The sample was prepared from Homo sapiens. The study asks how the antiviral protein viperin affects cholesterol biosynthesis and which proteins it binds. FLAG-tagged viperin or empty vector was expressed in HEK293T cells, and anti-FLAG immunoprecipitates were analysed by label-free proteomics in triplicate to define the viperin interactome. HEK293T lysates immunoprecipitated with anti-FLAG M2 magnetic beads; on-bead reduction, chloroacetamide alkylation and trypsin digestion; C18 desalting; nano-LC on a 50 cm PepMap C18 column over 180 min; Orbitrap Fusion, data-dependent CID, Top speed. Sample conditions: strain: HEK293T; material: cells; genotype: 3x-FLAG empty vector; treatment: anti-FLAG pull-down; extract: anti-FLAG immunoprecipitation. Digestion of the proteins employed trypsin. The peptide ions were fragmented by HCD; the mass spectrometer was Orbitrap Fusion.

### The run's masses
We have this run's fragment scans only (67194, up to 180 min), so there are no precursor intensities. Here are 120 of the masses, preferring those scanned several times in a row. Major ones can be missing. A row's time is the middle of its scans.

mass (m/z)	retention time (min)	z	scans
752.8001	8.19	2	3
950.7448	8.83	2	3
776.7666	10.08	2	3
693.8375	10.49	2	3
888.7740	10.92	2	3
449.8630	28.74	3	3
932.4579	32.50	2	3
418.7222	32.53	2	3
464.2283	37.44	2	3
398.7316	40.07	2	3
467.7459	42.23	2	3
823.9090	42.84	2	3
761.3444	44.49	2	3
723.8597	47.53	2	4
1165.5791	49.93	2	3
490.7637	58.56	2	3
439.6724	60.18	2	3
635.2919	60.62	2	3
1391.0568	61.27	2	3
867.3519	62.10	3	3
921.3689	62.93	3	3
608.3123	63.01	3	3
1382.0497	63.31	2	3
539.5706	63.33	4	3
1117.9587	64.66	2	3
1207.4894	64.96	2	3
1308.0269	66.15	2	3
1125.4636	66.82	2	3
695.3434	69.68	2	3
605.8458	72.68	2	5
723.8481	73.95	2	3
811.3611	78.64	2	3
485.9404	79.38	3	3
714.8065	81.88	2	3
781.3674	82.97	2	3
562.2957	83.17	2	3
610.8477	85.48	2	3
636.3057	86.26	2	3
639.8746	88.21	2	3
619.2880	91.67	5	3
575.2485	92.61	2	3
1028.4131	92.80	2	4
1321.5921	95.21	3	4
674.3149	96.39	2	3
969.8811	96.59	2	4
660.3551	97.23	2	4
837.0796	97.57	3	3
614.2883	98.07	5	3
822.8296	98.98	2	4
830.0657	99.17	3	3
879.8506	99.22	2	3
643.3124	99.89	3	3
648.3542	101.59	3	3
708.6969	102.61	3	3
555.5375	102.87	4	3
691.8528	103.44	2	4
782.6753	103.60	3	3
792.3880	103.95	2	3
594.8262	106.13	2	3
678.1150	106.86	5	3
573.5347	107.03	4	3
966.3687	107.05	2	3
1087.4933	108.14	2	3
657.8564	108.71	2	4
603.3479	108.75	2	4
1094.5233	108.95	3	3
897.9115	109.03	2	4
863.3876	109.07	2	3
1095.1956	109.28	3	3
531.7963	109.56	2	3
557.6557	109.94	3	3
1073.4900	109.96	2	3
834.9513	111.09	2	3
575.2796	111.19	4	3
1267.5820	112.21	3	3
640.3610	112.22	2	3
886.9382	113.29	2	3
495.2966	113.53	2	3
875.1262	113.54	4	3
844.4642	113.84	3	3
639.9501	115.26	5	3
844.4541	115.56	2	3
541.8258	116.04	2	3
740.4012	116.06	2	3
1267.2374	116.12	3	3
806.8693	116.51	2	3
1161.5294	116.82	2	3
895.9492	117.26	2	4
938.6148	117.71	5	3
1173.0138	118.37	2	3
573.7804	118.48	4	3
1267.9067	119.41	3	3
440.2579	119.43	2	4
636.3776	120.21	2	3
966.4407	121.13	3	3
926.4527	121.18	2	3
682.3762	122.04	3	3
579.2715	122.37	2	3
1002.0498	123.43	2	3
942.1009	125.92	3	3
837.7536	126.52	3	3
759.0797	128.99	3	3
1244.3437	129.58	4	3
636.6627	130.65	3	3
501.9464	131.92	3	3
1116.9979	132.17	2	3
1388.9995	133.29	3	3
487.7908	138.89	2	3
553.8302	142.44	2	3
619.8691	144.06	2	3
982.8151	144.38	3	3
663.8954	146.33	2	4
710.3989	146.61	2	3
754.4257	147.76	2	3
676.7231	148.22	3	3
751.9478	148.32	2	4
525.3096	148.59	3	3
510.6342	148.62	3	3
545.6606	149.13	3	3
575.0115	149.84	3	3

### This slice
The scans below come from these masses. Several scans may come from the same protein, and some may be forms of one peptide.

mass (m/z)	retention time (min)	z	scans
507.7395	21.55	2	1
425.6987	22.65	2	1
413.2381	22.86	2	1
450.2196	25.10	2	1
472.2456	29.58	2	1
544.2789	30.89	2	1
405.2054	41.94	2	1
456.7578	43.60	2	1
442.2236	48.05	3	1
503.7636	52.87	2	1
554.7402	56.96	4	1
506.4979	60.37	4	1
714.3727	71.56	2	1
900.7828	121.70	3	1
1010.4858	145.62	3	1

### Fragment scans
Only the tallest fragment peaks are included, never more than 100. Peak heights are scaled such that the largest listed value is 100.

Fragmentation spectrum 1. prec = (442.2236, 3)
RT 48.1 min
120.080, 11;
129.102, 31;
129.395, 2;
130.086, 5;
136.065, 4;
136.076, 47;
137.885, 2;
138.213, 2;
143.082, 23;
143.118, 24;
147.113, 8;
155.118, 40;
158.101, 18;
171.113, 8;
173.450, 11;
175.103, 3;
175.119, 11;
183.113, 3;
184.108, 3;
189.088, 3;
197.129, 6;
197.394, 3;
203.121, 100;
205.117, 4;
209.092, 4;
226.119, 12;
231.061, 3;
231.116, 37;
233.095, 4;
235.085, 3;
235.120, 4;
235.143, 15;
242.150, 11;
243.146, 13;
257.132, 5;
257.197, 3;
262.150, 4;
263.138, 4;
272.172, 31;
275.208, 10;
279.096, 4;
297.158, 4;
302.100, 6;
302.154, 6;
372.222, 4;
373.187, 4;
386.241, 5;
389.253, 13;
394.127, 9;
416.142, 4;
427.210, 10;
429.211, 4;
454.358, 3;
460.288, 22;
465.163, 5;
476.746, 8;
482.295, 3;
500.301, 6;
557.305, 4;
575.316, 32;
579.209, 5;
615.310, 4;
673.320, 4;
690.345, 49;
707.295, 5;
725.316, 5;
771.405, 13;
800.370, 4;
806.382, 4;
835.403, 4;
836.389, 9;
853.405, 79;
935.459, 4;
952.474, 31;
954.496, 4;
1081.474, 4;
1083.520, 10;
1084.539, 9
Annotated peaks:
| m/z | ion |
|---|---|
| 147.113 | y1 +K |
| 275.208 | y2 +K |
| 389.253 | y3 +N |
| 460.288 | y4 +A |
| 575.316 | y5 +D |
| 690.345 | y6 +D |
| 853.405 | y7 +Y |
| 427.210 | y7^2+ |
| 952.474 | y8 +V |
| 476.746 | y8^2+ |
| 1083.520 | y9 +M |
| 143.082 | b2 +AA |
| 242.150 | b3 +V |
| 373.187 | b4 +M |
| 129.102 | y1-H2O |
| 130.086 | y1-NH3 |
| 257.197 | y2-H2O |
| 372.222 | y3-NH3 |
| 557.305 | y5-H2O |
| 673.320 | y6-NH3 |
| 835.403 | y7-H2O |
| 836.389 | y7-NH3 |
| 935.459 | y8-NH3 |
| 143.118 | AV-CO internal |
| 171.113 | AV internal |
| 203.121 | VM-CO internal |
| 231.061 | DD internal |
| 231.116 | VM internal |
| 235.143 | VY-CO internal |
| 243.146 | NK internal |
| 263.138 | VY internal |
| 279.096 | YD internal |
| 302.100 | DDA internal |
| 302.154 | AVM internal |
| 394.127 | YDD internal |
| 416.142 | DDAN internal |
| 429.211 | DANK internal |
| 465.163 | YDDA internal |
| 136.076 | immonium Y |
Plausible peptides:
- AAVMVYDDANKK, 0.99

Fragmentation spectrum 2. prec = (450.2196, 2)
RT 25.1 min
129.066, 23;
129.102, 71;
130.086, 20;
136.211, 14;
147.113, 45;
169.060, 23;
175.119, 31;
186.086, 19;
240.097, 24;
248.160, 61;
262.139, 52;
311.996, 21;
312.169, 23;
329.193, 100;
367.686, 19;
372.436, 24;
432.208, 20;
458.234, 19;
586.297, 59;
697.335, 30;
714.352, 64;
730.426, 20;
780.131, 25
Annotated peaks:
| m/z | ion |
|---|---|
| 175.119 | y1 +R |
| 329.193 | y3 +PG |
| 458.234 | y4 +E |
| 586.297 | y5 +Q |
| 714.352 | y6 +Q |
| 186.086 | b2 +GQ |
| 312.169 | y3-NH3 |
| 169.060 | b2-NH3 |
Plausible peptides:
- GQQQEPGR, 0.99

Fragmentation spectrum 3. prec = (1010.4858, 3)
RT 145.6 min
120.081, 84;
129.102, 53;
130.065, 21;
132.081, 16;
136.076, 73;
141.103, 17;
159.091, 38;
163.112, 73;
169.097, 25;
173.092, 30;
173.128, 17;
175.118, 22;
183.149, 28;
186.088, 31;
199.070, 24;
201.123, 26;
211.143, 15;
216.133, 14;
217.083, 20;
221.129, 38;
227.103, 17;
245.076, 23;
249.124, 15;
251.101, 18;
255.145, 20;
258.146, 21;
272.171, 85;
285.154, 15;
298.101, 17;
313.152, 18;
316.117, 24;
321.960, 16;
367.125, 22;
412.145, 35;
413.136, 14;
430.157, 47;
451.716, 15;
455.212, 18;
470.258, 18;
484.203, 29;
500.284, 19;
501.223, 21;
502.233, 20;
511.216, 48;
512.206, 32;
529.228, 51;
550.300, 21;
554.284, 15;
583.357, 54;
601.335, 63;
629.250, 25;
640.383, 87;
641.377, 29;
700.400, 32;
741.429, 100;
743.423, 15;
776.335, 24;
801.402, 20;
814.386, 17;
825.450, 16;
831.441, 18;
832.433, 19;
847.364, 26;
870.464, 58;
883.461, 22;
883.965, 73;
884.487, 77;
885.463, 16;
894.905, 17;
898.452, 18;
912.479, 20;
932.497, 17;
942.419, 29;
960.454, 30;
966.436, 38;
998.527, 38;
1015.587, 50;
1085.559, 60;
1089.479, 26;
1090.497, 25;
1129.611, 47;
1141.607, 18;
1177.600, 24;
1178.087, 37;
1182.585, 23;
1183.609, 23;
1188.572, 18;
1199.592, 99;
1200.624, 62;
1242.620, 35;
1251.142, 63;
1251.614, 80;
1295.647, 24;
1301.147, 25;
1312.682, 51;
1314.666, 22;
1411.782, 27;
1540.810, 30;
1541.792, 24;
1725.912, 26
Annotated peaks:
| m/z | ion |
|---|---|
| 175.118 | y1 +R |
| 272.171 | y2 +P |
| 583.357 | y5 +PTL |
| 640.383 | y6 +G |
| 741.429 | y7 +T |
| 870.464 | y8 +E |
| 998.527 | y9 +Q |
| 1085.559 | y10 +S |
| 1199.592 | y11 +N |
| 1312.682 | y12 +L |
| 1540.810 | y14 +EV |
| 245.076 | b2 +ED |
| 316.117 | b3 +A |
| 430.157 | b4 +N |
| 529.228 | b5 +V |
| 255.145 | y2-NH3 |
| 1182.585 | y11-NH3 |
| 1295.647 | y12-NH3 |
| 298.101 | b3-H2O |
| 412.145 | b4-H2O |
| 413.136 | b4-NH3 |
| 511.216 | b5-H2O |
| 512.206 | b5-NH3 |
| 217.083 | a2 |
| 285.154 | ANV internal |
| 120.081 | immonium F |
Plausible peptides:
- EDANVFASAMMHALEVLNSQETGPTLPR isolated at M+1, 0.70
- something unlisted, 0.30

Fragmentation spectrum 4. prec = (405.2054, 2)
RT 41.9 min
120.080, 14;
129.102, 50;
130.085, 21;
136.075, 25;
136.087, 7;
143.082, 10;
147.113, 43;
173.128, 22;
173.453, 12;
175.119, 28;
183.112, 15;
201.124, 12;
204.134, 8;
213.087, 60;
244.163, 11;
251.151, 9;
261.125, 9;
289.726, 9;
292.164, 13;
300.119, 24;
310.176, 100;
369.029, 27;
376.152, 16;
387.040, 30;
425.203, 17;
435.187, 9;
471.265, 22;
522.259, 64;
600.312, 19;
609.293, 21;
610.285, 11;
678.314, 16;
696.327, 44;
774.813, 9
Annotated peaks:
| m/z | ion |
|---|---|
| 147.113 | y1 +K |
| 310.176 | y2 +Y |
| 425.203 | y3 +D |
| 522.259 | y4 +P |
| 609.293 | y5 +S |
| 696.327 | y6 +S |
| 201.124 | b2 +IS |
| 129.102 | y1-H2O |
| 130.085 | y1-NH3 |
| 292.164 | y2-H2O |
| 678.314 | y6-H2O |
| 183.112 | b2-H2O |
| 173.128 | a2 |
| 213.087 | PD internal |
| 300.119 | SPD internal |
| 376.152 | PDY internal |
| 136.075 | immonium Y |
Plausible peptides:
- ISSPDYK, 0.99

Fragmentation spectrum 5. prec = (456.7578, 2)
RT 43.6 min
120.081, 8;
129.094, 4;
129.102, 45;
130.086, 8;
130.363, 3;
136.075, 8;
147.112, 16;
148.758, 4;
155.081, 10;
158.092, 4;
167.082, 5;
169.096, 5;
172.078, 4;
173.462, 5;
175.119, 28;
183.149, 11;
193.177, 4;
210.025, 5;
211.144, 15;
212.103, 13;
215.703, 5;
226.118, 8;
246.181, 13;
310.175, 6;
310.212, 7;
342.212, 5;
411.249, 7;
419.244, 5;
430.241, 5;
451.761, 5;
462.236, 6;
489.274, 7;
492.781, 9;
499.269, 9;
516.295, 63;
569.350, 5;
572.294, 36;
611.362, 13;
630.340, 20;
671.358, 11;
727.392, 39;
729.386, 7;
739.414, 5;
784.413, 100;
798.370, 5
Annotated peaks:
| m/z | ion |
|---|---|
| 175.119 | y1 +R |
| 419.244 | y3 +LM |
| 516.295 | y4 +P |
| 630.340 | y5 +N |
| 727.392 | y6 +P |
| 784.413 | y7 +G |
| 158.092 | y1-NH3 |
| 499.269 | y4-NH3 |
| 169.096 | b2-NH3 |
| 155.081 | GP internal |
| 183.149 | PL-CO internal |
| 211.144 | PL internal |
| 212.103 | PN internal |
Plausible peptides:
- KGPNPLMR, 0.99

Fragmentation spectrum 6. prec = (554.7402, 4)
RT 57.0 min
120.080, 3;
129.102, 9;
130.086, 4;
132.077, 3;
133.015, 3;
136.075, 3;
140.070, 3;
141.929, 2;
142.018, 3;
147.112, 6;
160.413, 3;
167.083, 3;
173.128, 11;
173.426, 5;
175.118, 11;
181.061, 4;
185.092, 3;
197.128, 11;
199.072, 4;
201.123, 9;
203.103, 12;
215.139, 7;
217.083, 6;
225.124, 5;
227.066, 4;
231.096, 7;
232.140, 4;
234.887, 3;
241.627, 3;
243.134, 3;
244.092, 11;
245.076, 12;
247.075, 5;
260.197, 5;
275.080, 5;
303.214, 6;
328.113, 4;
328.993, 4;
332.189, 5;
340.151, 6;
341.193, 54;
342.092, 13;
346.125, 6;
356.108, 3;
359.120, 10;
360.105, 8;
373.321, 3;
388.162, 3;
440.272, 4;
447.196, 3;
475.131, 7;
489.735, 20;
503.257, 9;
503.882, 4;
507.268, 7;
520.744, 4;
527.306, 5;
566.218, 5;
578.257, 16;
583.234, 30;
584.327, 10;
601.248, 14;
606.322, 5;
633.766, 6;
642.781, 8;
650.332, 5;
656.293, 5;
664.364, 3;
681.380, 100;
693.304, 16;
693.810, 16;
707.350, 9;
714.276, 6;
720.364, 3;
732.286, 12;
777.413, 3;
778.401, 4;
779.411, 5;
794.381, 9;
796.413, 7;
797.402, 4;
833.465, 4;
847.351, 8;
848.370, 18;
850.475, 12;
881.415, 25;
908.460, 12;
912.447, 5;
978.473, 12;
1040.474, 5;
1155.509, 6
Annotated peaks:
| m/z | ion |
|---|---|
| 175.118 | y1 +R |
| 303.214 | y2 +K |
| 440.272 | y3 +H |
| 527.306 | y4 +S |
| 584.327 | y5 +G |
| 681.380 | y6 +P |
| 341.193 | y6^2+ |
| 796.413 | y7 +D |
| 1040.474 | y9 +ED |
| 520.744 | y9^2+ |
| 1155.509 | y10 +D |
| 578.257 | y10^2+ |
| 642.781 | y11^2+ +E |
| 693.304 | y12^2+ +T |
| 243.134 | b2 +EL |
| 601.248 | b5 +DQD |
| 732.286 | b6 +M |
| 664.364 | y6-NH3 |
| 332.189 | y6-H2O^2+ |
| 778.401 | y7-H2O |
| 633.766 | y11-H2O^2+ |
| 225.124 | b2-H2O |
| 340.151 | b3-H2O |
| 583.234 | b5-H2O |
| 714.276 | b6-H2O |
| 215.139 | a2 |
| 173.128 | VT-CO internal |
| 201.123 | VT internal |
| 203.103 | TE-CO internal |
| 217.083 | ED-CO internal |
| 227.066 | ED-H2O internal |
| 231.096 | TE internal |
| 244.092 | DQ internal |
| 245.076 | ED internal |
| 247.075 | DM internal |
| 328.113 | DDP internal |
| 342.092 | DED-H2O internal |
| 346.125 | TED internal |
| 359.120 | DQD internal |
| 360.105 | DED internal |
| 475.131 | DEDD internal |
| 507.268 | PGSHK internal |
| 693.810 | y12^2+ 13C |
Plausible peptides:
- ELDQDMVTEDEDDPGSHKR, 0.99

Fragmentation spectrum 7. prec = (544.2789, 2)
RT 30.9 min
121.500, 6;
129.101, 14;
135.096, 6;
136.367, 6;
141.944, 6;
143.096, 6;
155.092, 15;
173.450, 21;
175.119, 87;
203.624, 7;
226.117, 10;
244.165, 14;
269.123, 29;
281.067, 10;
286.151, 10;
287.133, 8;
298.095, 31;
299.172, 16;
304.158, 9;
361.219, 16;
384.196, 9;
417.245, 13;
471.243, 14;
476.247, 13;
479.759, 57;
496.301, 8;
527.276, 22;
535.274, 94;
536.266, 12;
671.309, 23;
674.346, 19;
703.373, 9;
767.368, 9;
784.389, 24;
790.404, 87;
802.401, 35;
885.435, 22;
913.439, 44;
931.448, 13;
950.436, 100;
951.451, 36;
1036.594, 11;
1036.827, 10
Annotated peaks:
| m/z | ion |
|---|---|
| 175.119 | y1 +R |
| 304.158 | y2 +E |
| 417.245 | y3 +L |
| 674.346 | y5 +EQ |
| 802.401 | y6 +Q |
| 479.759 | y7^2+ +R |
| 286.151 | b2 +ER |
| 671.309 | b5 +QEQ |
| 784.389 | b6 +L |
| 913.439 | b7 +E |
| 287.133 | y2-NH3 |
| 471.243 | y7-NH3^2+ |
| 269.123 | b2-NH3 |
| 767.368 | b6-NH3 |
| 885.435 | a7 |
| 535.274 | precursor-H2O^2+ |
Plausible peptides:
- ERQEQLER, 0.99
Further peaks fit a co-eluting peptide: HC[Carbamidomethyl]SQVDSVR [z=2] - b2 298.095, y3 361.219, y4 476.247, y6 703.373, y7 790.404, y8 950.436

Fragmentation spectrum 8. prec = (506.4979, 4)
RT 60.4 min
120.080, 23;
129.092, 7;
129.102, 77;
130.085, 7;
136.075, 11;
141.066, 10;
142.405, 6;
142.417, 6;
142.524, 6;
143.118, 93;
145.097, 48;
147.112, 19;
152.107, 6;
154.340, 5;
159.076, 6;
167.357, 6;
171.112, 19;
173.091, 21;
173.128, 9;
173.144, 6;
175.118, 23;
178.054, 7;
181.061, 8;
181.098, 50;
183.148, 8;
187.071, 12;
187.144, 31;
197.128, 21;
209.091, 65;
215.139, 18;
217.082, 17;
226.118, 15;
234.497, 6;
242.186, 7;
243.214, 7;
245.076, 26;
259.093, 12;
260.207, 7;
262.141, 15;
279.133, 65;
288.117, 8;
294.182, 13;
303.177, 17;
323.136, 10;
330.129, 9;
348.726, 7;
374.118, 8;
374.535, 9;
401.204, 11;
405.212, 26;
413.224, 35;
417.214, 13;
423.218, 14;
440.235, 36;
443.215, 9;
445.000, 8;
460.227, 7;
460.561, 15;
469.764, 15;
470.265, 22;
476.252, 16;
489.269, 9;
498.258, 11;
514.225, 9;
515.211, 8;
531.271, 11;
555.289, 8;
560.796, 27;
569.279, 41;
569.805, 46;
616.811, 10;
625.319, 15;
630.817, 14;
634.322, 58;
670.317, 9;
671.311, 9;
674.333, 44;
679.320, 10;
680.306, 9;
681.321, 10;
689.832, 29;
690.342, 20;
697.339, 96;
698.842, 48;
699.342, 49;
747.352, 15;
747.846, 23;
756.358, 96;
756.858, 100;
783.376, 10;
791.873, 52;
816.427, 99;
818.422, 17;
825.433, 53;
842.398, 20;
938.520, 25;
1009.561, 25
Annotated peaks:
| m/z | ion |
|---|---|
| 175.118 | y1 +R |
| 303.177 | y2 +Q |
| 440.235 | y3 +H |
| 569.279 | y4 +E |
| 697.339 | y5 +Q |
| 825.433 | y6 +K |
| 413.224 | y6^2+ |
| 938.520 | y7 +L |
| 469.764 | y7^2+ |
| 1009.561 | y8 +A |
| 569.805 | y9^2+ +E |
| 634.322 | y10^2+ +E |
| 423.218 | y10^3+ |
| 698.842 | y11^2+ +E |
| 756.358 | y12^2+ +D |
| 791.873 | y13^2+ +A |
| 842.398 | y14^2+ +T |
| 679.320 | y5-H2O |
| 680.306 | y5-NH3 |
| 560.796 | y9-H2O^2+ |
| 625.319 | y10-H2O^2+ |
| 689.832 | y11-H2O^2+ |
| 690.342 | y11-NH3^2+ |
| 747.352 | y12-H2O^2+ |
| 747.846 | y12-NH3^2+ |
| 209.091 | b2-H2O |
| 783.376 | b14-H2O^2+ |
| 145.097 | TA-CO internal |
| 159.076 | AD-CO internal |
| 173.091 | TA internal |
| 187.071 | AD internal |
| 187.144 | LT-CO internal |
| 197.128 | LT-H2O internal |
| 215.139 | LT internal |
| 217.082 | DE-CO internal |
| 242.186 | LK internal |
| 245.076 | DE internal |
| 259.093 | EE internal |
| 288.117 | TAD internal |
| 330.129 | EEA internal |
| 374.118 | DEE internal |
| 401.204 | LTAD internal |
| 443.215 | EEAL internal |
| 498.258 | PLTAD internal |
| 699.342 | y11^2+ 13C |
| 756.858 | y12^2+ 13C |
Plausible peptides:
- EPLTADEEEALKQEHQR, 0.99

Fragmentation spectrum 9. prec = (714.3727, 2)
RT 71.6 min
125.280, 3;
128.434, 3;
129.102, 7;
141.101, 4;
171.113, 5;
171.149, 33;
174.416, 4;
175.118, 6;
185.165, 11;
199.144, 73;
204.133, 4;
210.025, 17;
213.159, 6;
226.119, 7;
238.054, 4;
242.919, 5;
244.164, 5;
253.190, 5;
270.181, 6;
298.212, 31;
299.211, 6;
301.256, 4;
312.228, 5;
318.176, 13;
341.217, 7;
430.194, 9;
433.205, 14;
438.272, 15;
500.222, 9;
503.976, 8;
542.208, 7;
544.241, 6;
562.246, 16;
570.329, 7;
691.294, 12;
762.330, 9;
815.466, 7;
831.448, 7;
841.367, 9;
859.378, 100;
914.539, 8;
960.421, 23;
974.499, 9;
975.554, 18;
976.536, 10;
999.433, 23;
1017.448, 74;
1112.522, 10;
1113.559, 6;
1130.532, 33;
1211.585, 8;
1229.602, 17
Annotated peaks:
| m/z | ion |
|---|---|
| 204.133 | y2 +GK |
| 318.176 | y4 +GG |
| 433.205 | y5 +D |
| 562.246 | y6 +E |
| 691.294 | y7 +E |
| 762.330 | y8 +A |
| 859.378 | y9 +P |
| 430.194 | y9^2+ |
| 960.421 | y10 +T |
| 1017.448 | y11 +G |
| 1130.532 | y12 +L |
| 1229.602 | y13 +V |
| 199.144 | b2 +VV |
| 298.212 | b3 +V |
| 129.102 | y1-H2O |
| 544.241 | y6-H2O |
| 841.367 | y9-H2O |
| 999.433 | y11-H2O |
| 500.222 | y11-H2O^2+ |
| 1112.522 | y12-H2O |
| 1211.585 | y13-H2O |
| 171.149 | a2 |
| 171.113 | LG internal |
| 185.165 | VL-CO internal |
| 213.159 | VL internal |
| 270.181 | VLG internal |
| 312.228 | VVL internal |
| 542.208 | PAEED internal |
Plausible peptides:
- VVVLGTPAEEDGGGK, 0.99

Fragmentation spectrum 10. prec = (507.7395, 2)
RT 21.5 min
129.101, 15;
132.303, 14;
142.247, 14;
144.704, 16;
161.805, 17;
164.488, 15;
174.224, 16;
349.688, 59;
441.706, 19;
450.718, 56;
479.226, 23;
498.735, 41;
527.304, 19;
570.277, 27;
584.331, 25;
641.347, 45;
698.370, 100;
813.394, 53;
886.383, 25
Annotated peaks:
| m/z | ion |
|---|---|
| 527.304 | y4 |
| 584.331 | y5 +G |
| 641.347 | y6 +G |
| 698.370 | y7 +G |
| 349.688 | y7^2+ |
| 813.394 | y8 +D |
| 450.718 | y9^2+ +S |
| 479.226 | y10^2+ +G |
| 129.101 | y1-H2O |
| 498.735 | precursor-H2O^2+ |
Plausible peptides:
- GGSDGGGSHRK, 0.99

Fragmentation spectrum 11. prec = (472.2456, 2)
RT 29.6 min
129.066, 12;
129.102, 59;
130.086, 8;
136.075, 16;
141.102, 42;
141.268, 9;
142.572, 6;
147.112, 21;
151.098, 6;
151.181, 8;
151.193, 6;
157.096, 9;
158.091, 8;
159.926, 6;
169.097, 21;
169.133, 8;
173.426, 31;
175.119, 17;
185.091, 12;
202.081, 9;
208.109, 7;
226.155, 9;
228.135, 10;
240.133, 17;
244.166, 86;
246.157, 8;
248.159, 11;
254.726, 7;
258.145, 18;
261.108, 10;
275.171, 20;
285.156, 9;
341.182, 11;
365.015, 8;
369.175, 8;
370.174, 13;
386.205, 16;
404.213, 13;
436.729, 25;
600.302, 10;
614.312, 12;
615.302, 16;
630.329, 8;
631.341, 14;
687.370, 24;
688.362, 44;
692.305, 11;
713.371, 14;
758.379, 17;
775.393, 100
Annotated peaks:
| m/z | ion |
|---|---|
| 147.112 | y1 +K |
| 275.171 | y2 +Q |
| 404.213 | y3 +E |
| 631.341 | y6 +GAV |
| 688.362 | y7 +G |
| 775.393 | y8 +S |
| 436.729 | y9^2+ +P |
| 169.097 | b2 +AP |
| 370.174 | b5 +SGG |
| 129.102 | y1-H2O |
| 130.086 | y1-NH3 |
| 258.145 | y2-NH3 |
| 386.205 | y3-H2O |
| 614.312 | y6-NH3 |
| 141.102 | a2 |
| 228.135 | a3 |
| 129.066 | GA internal |
| 157.096 | PS-CO internal |
| 185.091 | PS internal |
| 202.081 | SGG internal |
| 285.156 | GGAV internal |
Plausible peptides:
- APSGGAVEQK, 0.99

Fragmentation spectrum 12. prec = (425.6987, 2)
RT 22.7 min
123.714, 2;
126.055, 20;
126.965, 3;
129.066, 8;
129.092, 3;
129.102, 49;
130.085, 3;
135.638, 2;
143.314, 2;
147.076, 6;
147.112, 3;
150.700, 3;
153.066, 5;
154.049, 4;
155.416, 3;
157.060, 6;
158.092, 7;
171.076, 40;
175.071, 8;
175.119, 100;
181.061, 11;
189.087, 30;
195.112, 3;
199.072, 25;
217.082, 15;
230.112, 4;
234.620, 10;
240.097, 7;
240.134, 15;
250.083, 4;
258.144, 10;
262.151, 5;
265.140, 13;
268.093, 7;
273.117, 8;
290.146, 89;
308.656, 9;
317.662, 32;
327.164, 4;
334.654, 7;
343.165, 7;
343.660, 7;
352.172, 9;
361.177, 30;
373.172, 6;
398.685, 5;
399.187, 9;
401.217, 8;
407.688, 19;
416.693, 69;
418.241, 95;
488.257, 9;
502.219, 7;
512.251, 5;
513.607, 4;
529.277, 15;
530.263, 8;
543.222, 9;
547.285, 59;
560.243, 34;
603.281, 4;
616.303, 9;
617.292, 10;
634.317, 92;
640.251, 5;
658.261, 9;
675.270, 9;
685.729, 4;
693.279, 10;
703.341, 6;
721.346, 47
Annotated peaks:
| m/z | ion |
|---|---|
| 175.119 | y1 +R |
| 290.146 | y2 +D |
| 418.241 | y3 +K |
| 547.285 | y4 +E |
| 634.317 | y5 +S |
| 317.662 | y5^2+ |
| 721.346 | y6 +S |
| 361.177 | y6^2+ |
| 217.082 | b2 +ES |
| 158.092 | y1-NH3 |
| 273.117 | y2-NH3 |
| 401.217 | y3-NH3 |
| 529.277 | y4-H2O |
| 265.140 | y4-H2O^2+ |
| 616.303 | y5-H2O |
| 617.292 | y5-NH3 |
| 308.656 | y5-H2O^2+ |
| 703.341 | y6-H2O |
| 352.172 | y6-H2O^2+ |
| 199.072 | b2-H2O |
| 658.261 | b6-H2O |
| 189.087 | a2 |
| 416.693 | precursor-H2O^2+ |
| 147.076 | SS-CO internal |
| 157.060 | SS-H2O internal |
| 175.071 | SS internal |
| 240.134 | EK-H2O internal |
| 258.144 | EK internal |
| 373.172 | EKD internal |
Plausible peptides:
- ESSEKDR, 0.99

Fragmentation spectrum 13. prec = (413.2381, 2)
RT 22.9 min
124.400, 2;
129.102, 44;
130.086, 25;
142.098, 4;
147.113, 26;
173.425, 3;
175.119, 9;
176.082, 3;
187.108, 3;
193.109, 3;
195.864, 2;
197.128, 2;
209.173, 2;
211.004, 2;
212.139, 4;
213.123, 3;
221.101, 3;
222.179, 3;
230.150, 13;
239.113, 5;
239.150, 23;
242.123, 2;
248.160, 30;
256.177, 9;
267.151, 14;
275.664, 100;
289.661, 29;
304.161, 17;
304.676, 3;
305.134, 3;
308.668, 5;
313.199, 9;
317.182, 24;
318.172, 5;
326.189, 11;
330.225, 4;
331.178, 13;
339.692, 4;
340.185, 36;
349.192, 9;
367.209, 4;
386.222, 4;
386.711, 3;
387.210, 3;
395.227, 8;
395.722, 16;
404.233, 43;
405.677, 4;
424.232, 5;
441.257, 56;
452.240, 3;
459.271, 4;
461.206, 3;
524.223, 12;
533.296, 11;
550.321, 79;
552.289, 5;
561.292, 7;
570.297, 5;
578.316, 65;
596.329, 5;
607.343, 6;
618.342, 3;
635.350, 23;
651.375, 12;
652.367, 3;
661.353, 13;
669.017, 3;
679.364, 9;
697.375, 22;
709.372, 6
Annotated peaks:
| m/z | ion |
|---|---|
| 147.113 | y1 +K |
| 248.160 | y2 +T |
| 570.297 | y5 +GQH |
| 256.177 | b2 +VR |
| 313.199 | b3 +G |
| 441.257 | b4 +Q |
| 578.316 | b5 +H |
| 289.661 | b5^2+ |
| 679.364 | b6 +T |
| 340.185 | b6^2+ |
| 129.102 | y1-H2O |
| 130.086 | y1-NH3 |
| 230.150 | y2-H2O |
| 367.209 | y3-H2O |
| 552.289 | y5-H2O |
| 709.372 | y6-NH3 |
| 239.150 | b2-NH3 |
| 424.232 | b4-NH3 |
| 561.292 | b5-NH3 |
| 661.353 | b6-H2O |
| 331.178 | b6-H2O^2+ |
| 550.321 | a5 |
| 404.233 | precursor-H2O^2+ |
| 221.101 | HT-H2O internal |
| 239.113 | HT internal |
Plausible peptides:
- VRGQHTK, 0.99

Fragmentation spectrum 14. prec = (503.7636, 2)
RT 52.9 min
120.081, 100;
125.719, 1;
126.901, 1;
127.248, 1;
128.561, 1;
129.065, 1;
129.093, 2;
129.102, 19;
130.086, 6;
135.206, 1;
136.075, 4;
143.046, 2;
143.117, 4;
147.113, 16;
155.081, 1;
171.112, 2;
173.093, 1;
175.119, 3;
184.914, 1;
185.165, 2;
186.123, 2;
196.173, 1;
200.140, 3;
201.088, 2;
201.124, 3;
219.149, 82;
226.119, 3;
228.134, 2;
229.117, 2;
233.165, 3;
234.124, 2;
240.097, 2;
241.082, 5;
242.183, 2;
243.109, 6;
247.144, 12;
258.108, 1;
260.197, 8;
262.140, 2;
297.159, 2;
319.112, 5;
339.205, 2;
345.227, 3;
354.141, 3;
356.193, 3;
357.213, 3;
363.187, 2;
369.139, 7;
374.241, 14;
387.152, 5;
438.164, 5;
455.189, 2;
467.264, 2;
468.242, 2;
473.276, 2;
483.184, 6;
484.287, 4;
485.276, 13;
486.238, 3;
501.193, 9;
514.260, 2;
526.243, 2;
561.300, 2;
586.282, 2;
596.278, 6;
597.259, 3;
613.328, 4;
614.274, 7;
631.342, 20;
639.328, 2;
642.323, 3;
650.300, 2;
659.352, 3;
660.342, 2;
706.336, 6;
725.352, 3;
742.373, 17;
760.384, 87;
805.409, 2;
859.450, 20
Annotated peaks:
| m/z | ion |
|---|---|
| 147.113 | y1 +K |
| 260.197 | y2 +L |
| 374.241 | y3 +N |
| 631.342 | y5 +EQ |
| 760.384 | y6 +E |
| 859.450 | y7 +V |
| 247.144 | b2 +FV |
| 129.102 | y1-H2O |
| 130.086 | y1-NH3 |
| 357.213 | y3-NH3 |
| 484.287 | y4-H2O |
| 485.276 | y4-NH3 |
| 613.328 | y5-H2O |
| 742.373 | y6-H2O |
| 219.149 | a2 |
| 200.140 | NL-CO internal |
| 201.124 | VE-CO internal |
| 228.134 | NL internal |
| 229.117 | VE internal |
| 240.097 | EQ-H2O internal |
| 243.109 | QN internal |
| 258.108 | EQ internal |
| 356.193 | QNL internal |
| 369.139 | EEQ-H2O internal |
| 387.152 | EEQ internal |
| 501.193 | EEQN internal |
| 120.081 | immonium F |
Plausible peptides:
- FVEEQNLK, 0.99

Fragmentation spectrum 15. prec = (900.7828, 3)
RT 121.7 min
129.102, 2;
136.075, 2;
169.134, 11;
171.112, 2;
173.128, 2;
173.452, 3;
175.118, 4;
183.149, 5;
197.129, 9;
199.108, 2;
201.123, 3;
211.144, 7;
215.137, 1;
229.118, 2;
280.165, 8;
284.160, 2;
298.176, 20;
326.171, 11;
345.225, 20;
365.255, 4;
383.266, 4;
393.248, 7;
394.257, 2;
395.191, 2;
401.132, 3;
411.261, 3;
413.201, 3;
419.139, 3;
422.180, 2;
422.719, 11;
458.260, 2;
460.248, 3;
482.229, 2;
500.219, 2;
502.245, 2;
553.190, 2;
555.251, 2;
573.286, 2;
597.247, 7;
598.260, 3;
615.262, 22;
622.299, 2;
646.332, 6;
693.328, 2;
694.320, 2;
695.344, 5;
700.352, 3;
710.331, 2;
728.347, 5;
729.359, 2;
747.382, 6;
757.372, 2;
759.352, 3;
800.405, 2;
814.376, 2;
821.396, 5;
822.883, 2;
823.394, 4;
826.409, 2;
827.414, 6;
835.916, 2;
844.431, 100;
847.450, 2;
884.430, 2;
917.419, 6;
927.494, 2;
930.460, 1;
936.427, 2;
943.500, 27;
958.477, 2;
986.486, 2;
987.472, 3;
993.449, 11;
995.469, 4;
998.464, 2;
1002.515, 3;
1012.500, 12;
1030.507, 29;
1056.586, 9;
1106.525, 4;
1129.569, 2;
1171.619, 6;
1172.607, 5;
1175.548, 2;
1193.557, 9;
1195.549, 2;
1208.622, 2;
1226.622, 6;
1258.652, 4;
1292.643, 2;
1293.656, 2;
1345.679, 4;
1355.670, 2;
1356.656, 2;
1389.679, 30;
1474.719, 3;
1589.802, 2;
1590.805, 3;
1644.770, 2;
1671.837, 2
Annotated peaks: no assignments
Plausible peptides: none found

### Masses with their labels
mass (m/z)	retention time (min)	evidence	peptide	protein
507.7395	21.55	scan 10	GGSDGGGSHRK	CD99
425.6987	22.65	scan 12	ESSEKDR	RNPS1
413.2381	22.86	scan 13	VRGQHTK	RPS18
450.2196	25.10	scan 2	GQQQEPGR	BAZ1A
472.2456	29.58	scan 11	APSGGAVEQK	CBX2
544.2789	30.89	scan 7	ERQEQLER	ENAH
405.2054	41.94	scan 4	ISSPDYK	PFKFB3
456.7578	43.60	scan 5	KGPNPLMR	PFKFB3
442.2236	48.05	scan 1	AAVMVYDDANKK	ENAH
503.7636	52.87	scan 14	FVEEQNLK	PFKFB3
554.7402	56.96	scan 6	ELDQDMVTEDEDDPGSHKR	BAZ1A
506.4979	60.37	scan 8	EPLTADEEEALKQEHQR	BAZ1A
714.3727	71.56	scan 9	VVVLGTPAEEDGGGK	PM20D2
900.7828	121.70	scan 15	not assigned	-
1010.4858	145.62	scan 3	EDANVFASAMMHALEVLNSQETGPTLPR isolated at M+1 (uncertain)	ENAH, if the peptide is right

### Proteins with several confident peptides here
- Scans 1 and 7: 2 peptides of Protein enabled homolog (ENAH, Q8N8S7). These scans cover residues 11-22 and 246-253 of its 591 residues. Scan 3 may belong here too.
- Scans 2, 6 and 8: 3 peptides of Bromodomain adjacent to zinc finger domain protein 1A (BAZ1A, Q9NRL2). These scans cover residues 724-742, 768-784 and 1286-1293 of its 1556 residues.
- Scans 4, 5 and 14: 3 peptides of 6-phosphofructo-2-kinase/fructose-2,6-bisphosphatase 3 (PFKFB3, Q16875). These scans cover residues 170-176, 285-292 and 451-458 of its 520 residues.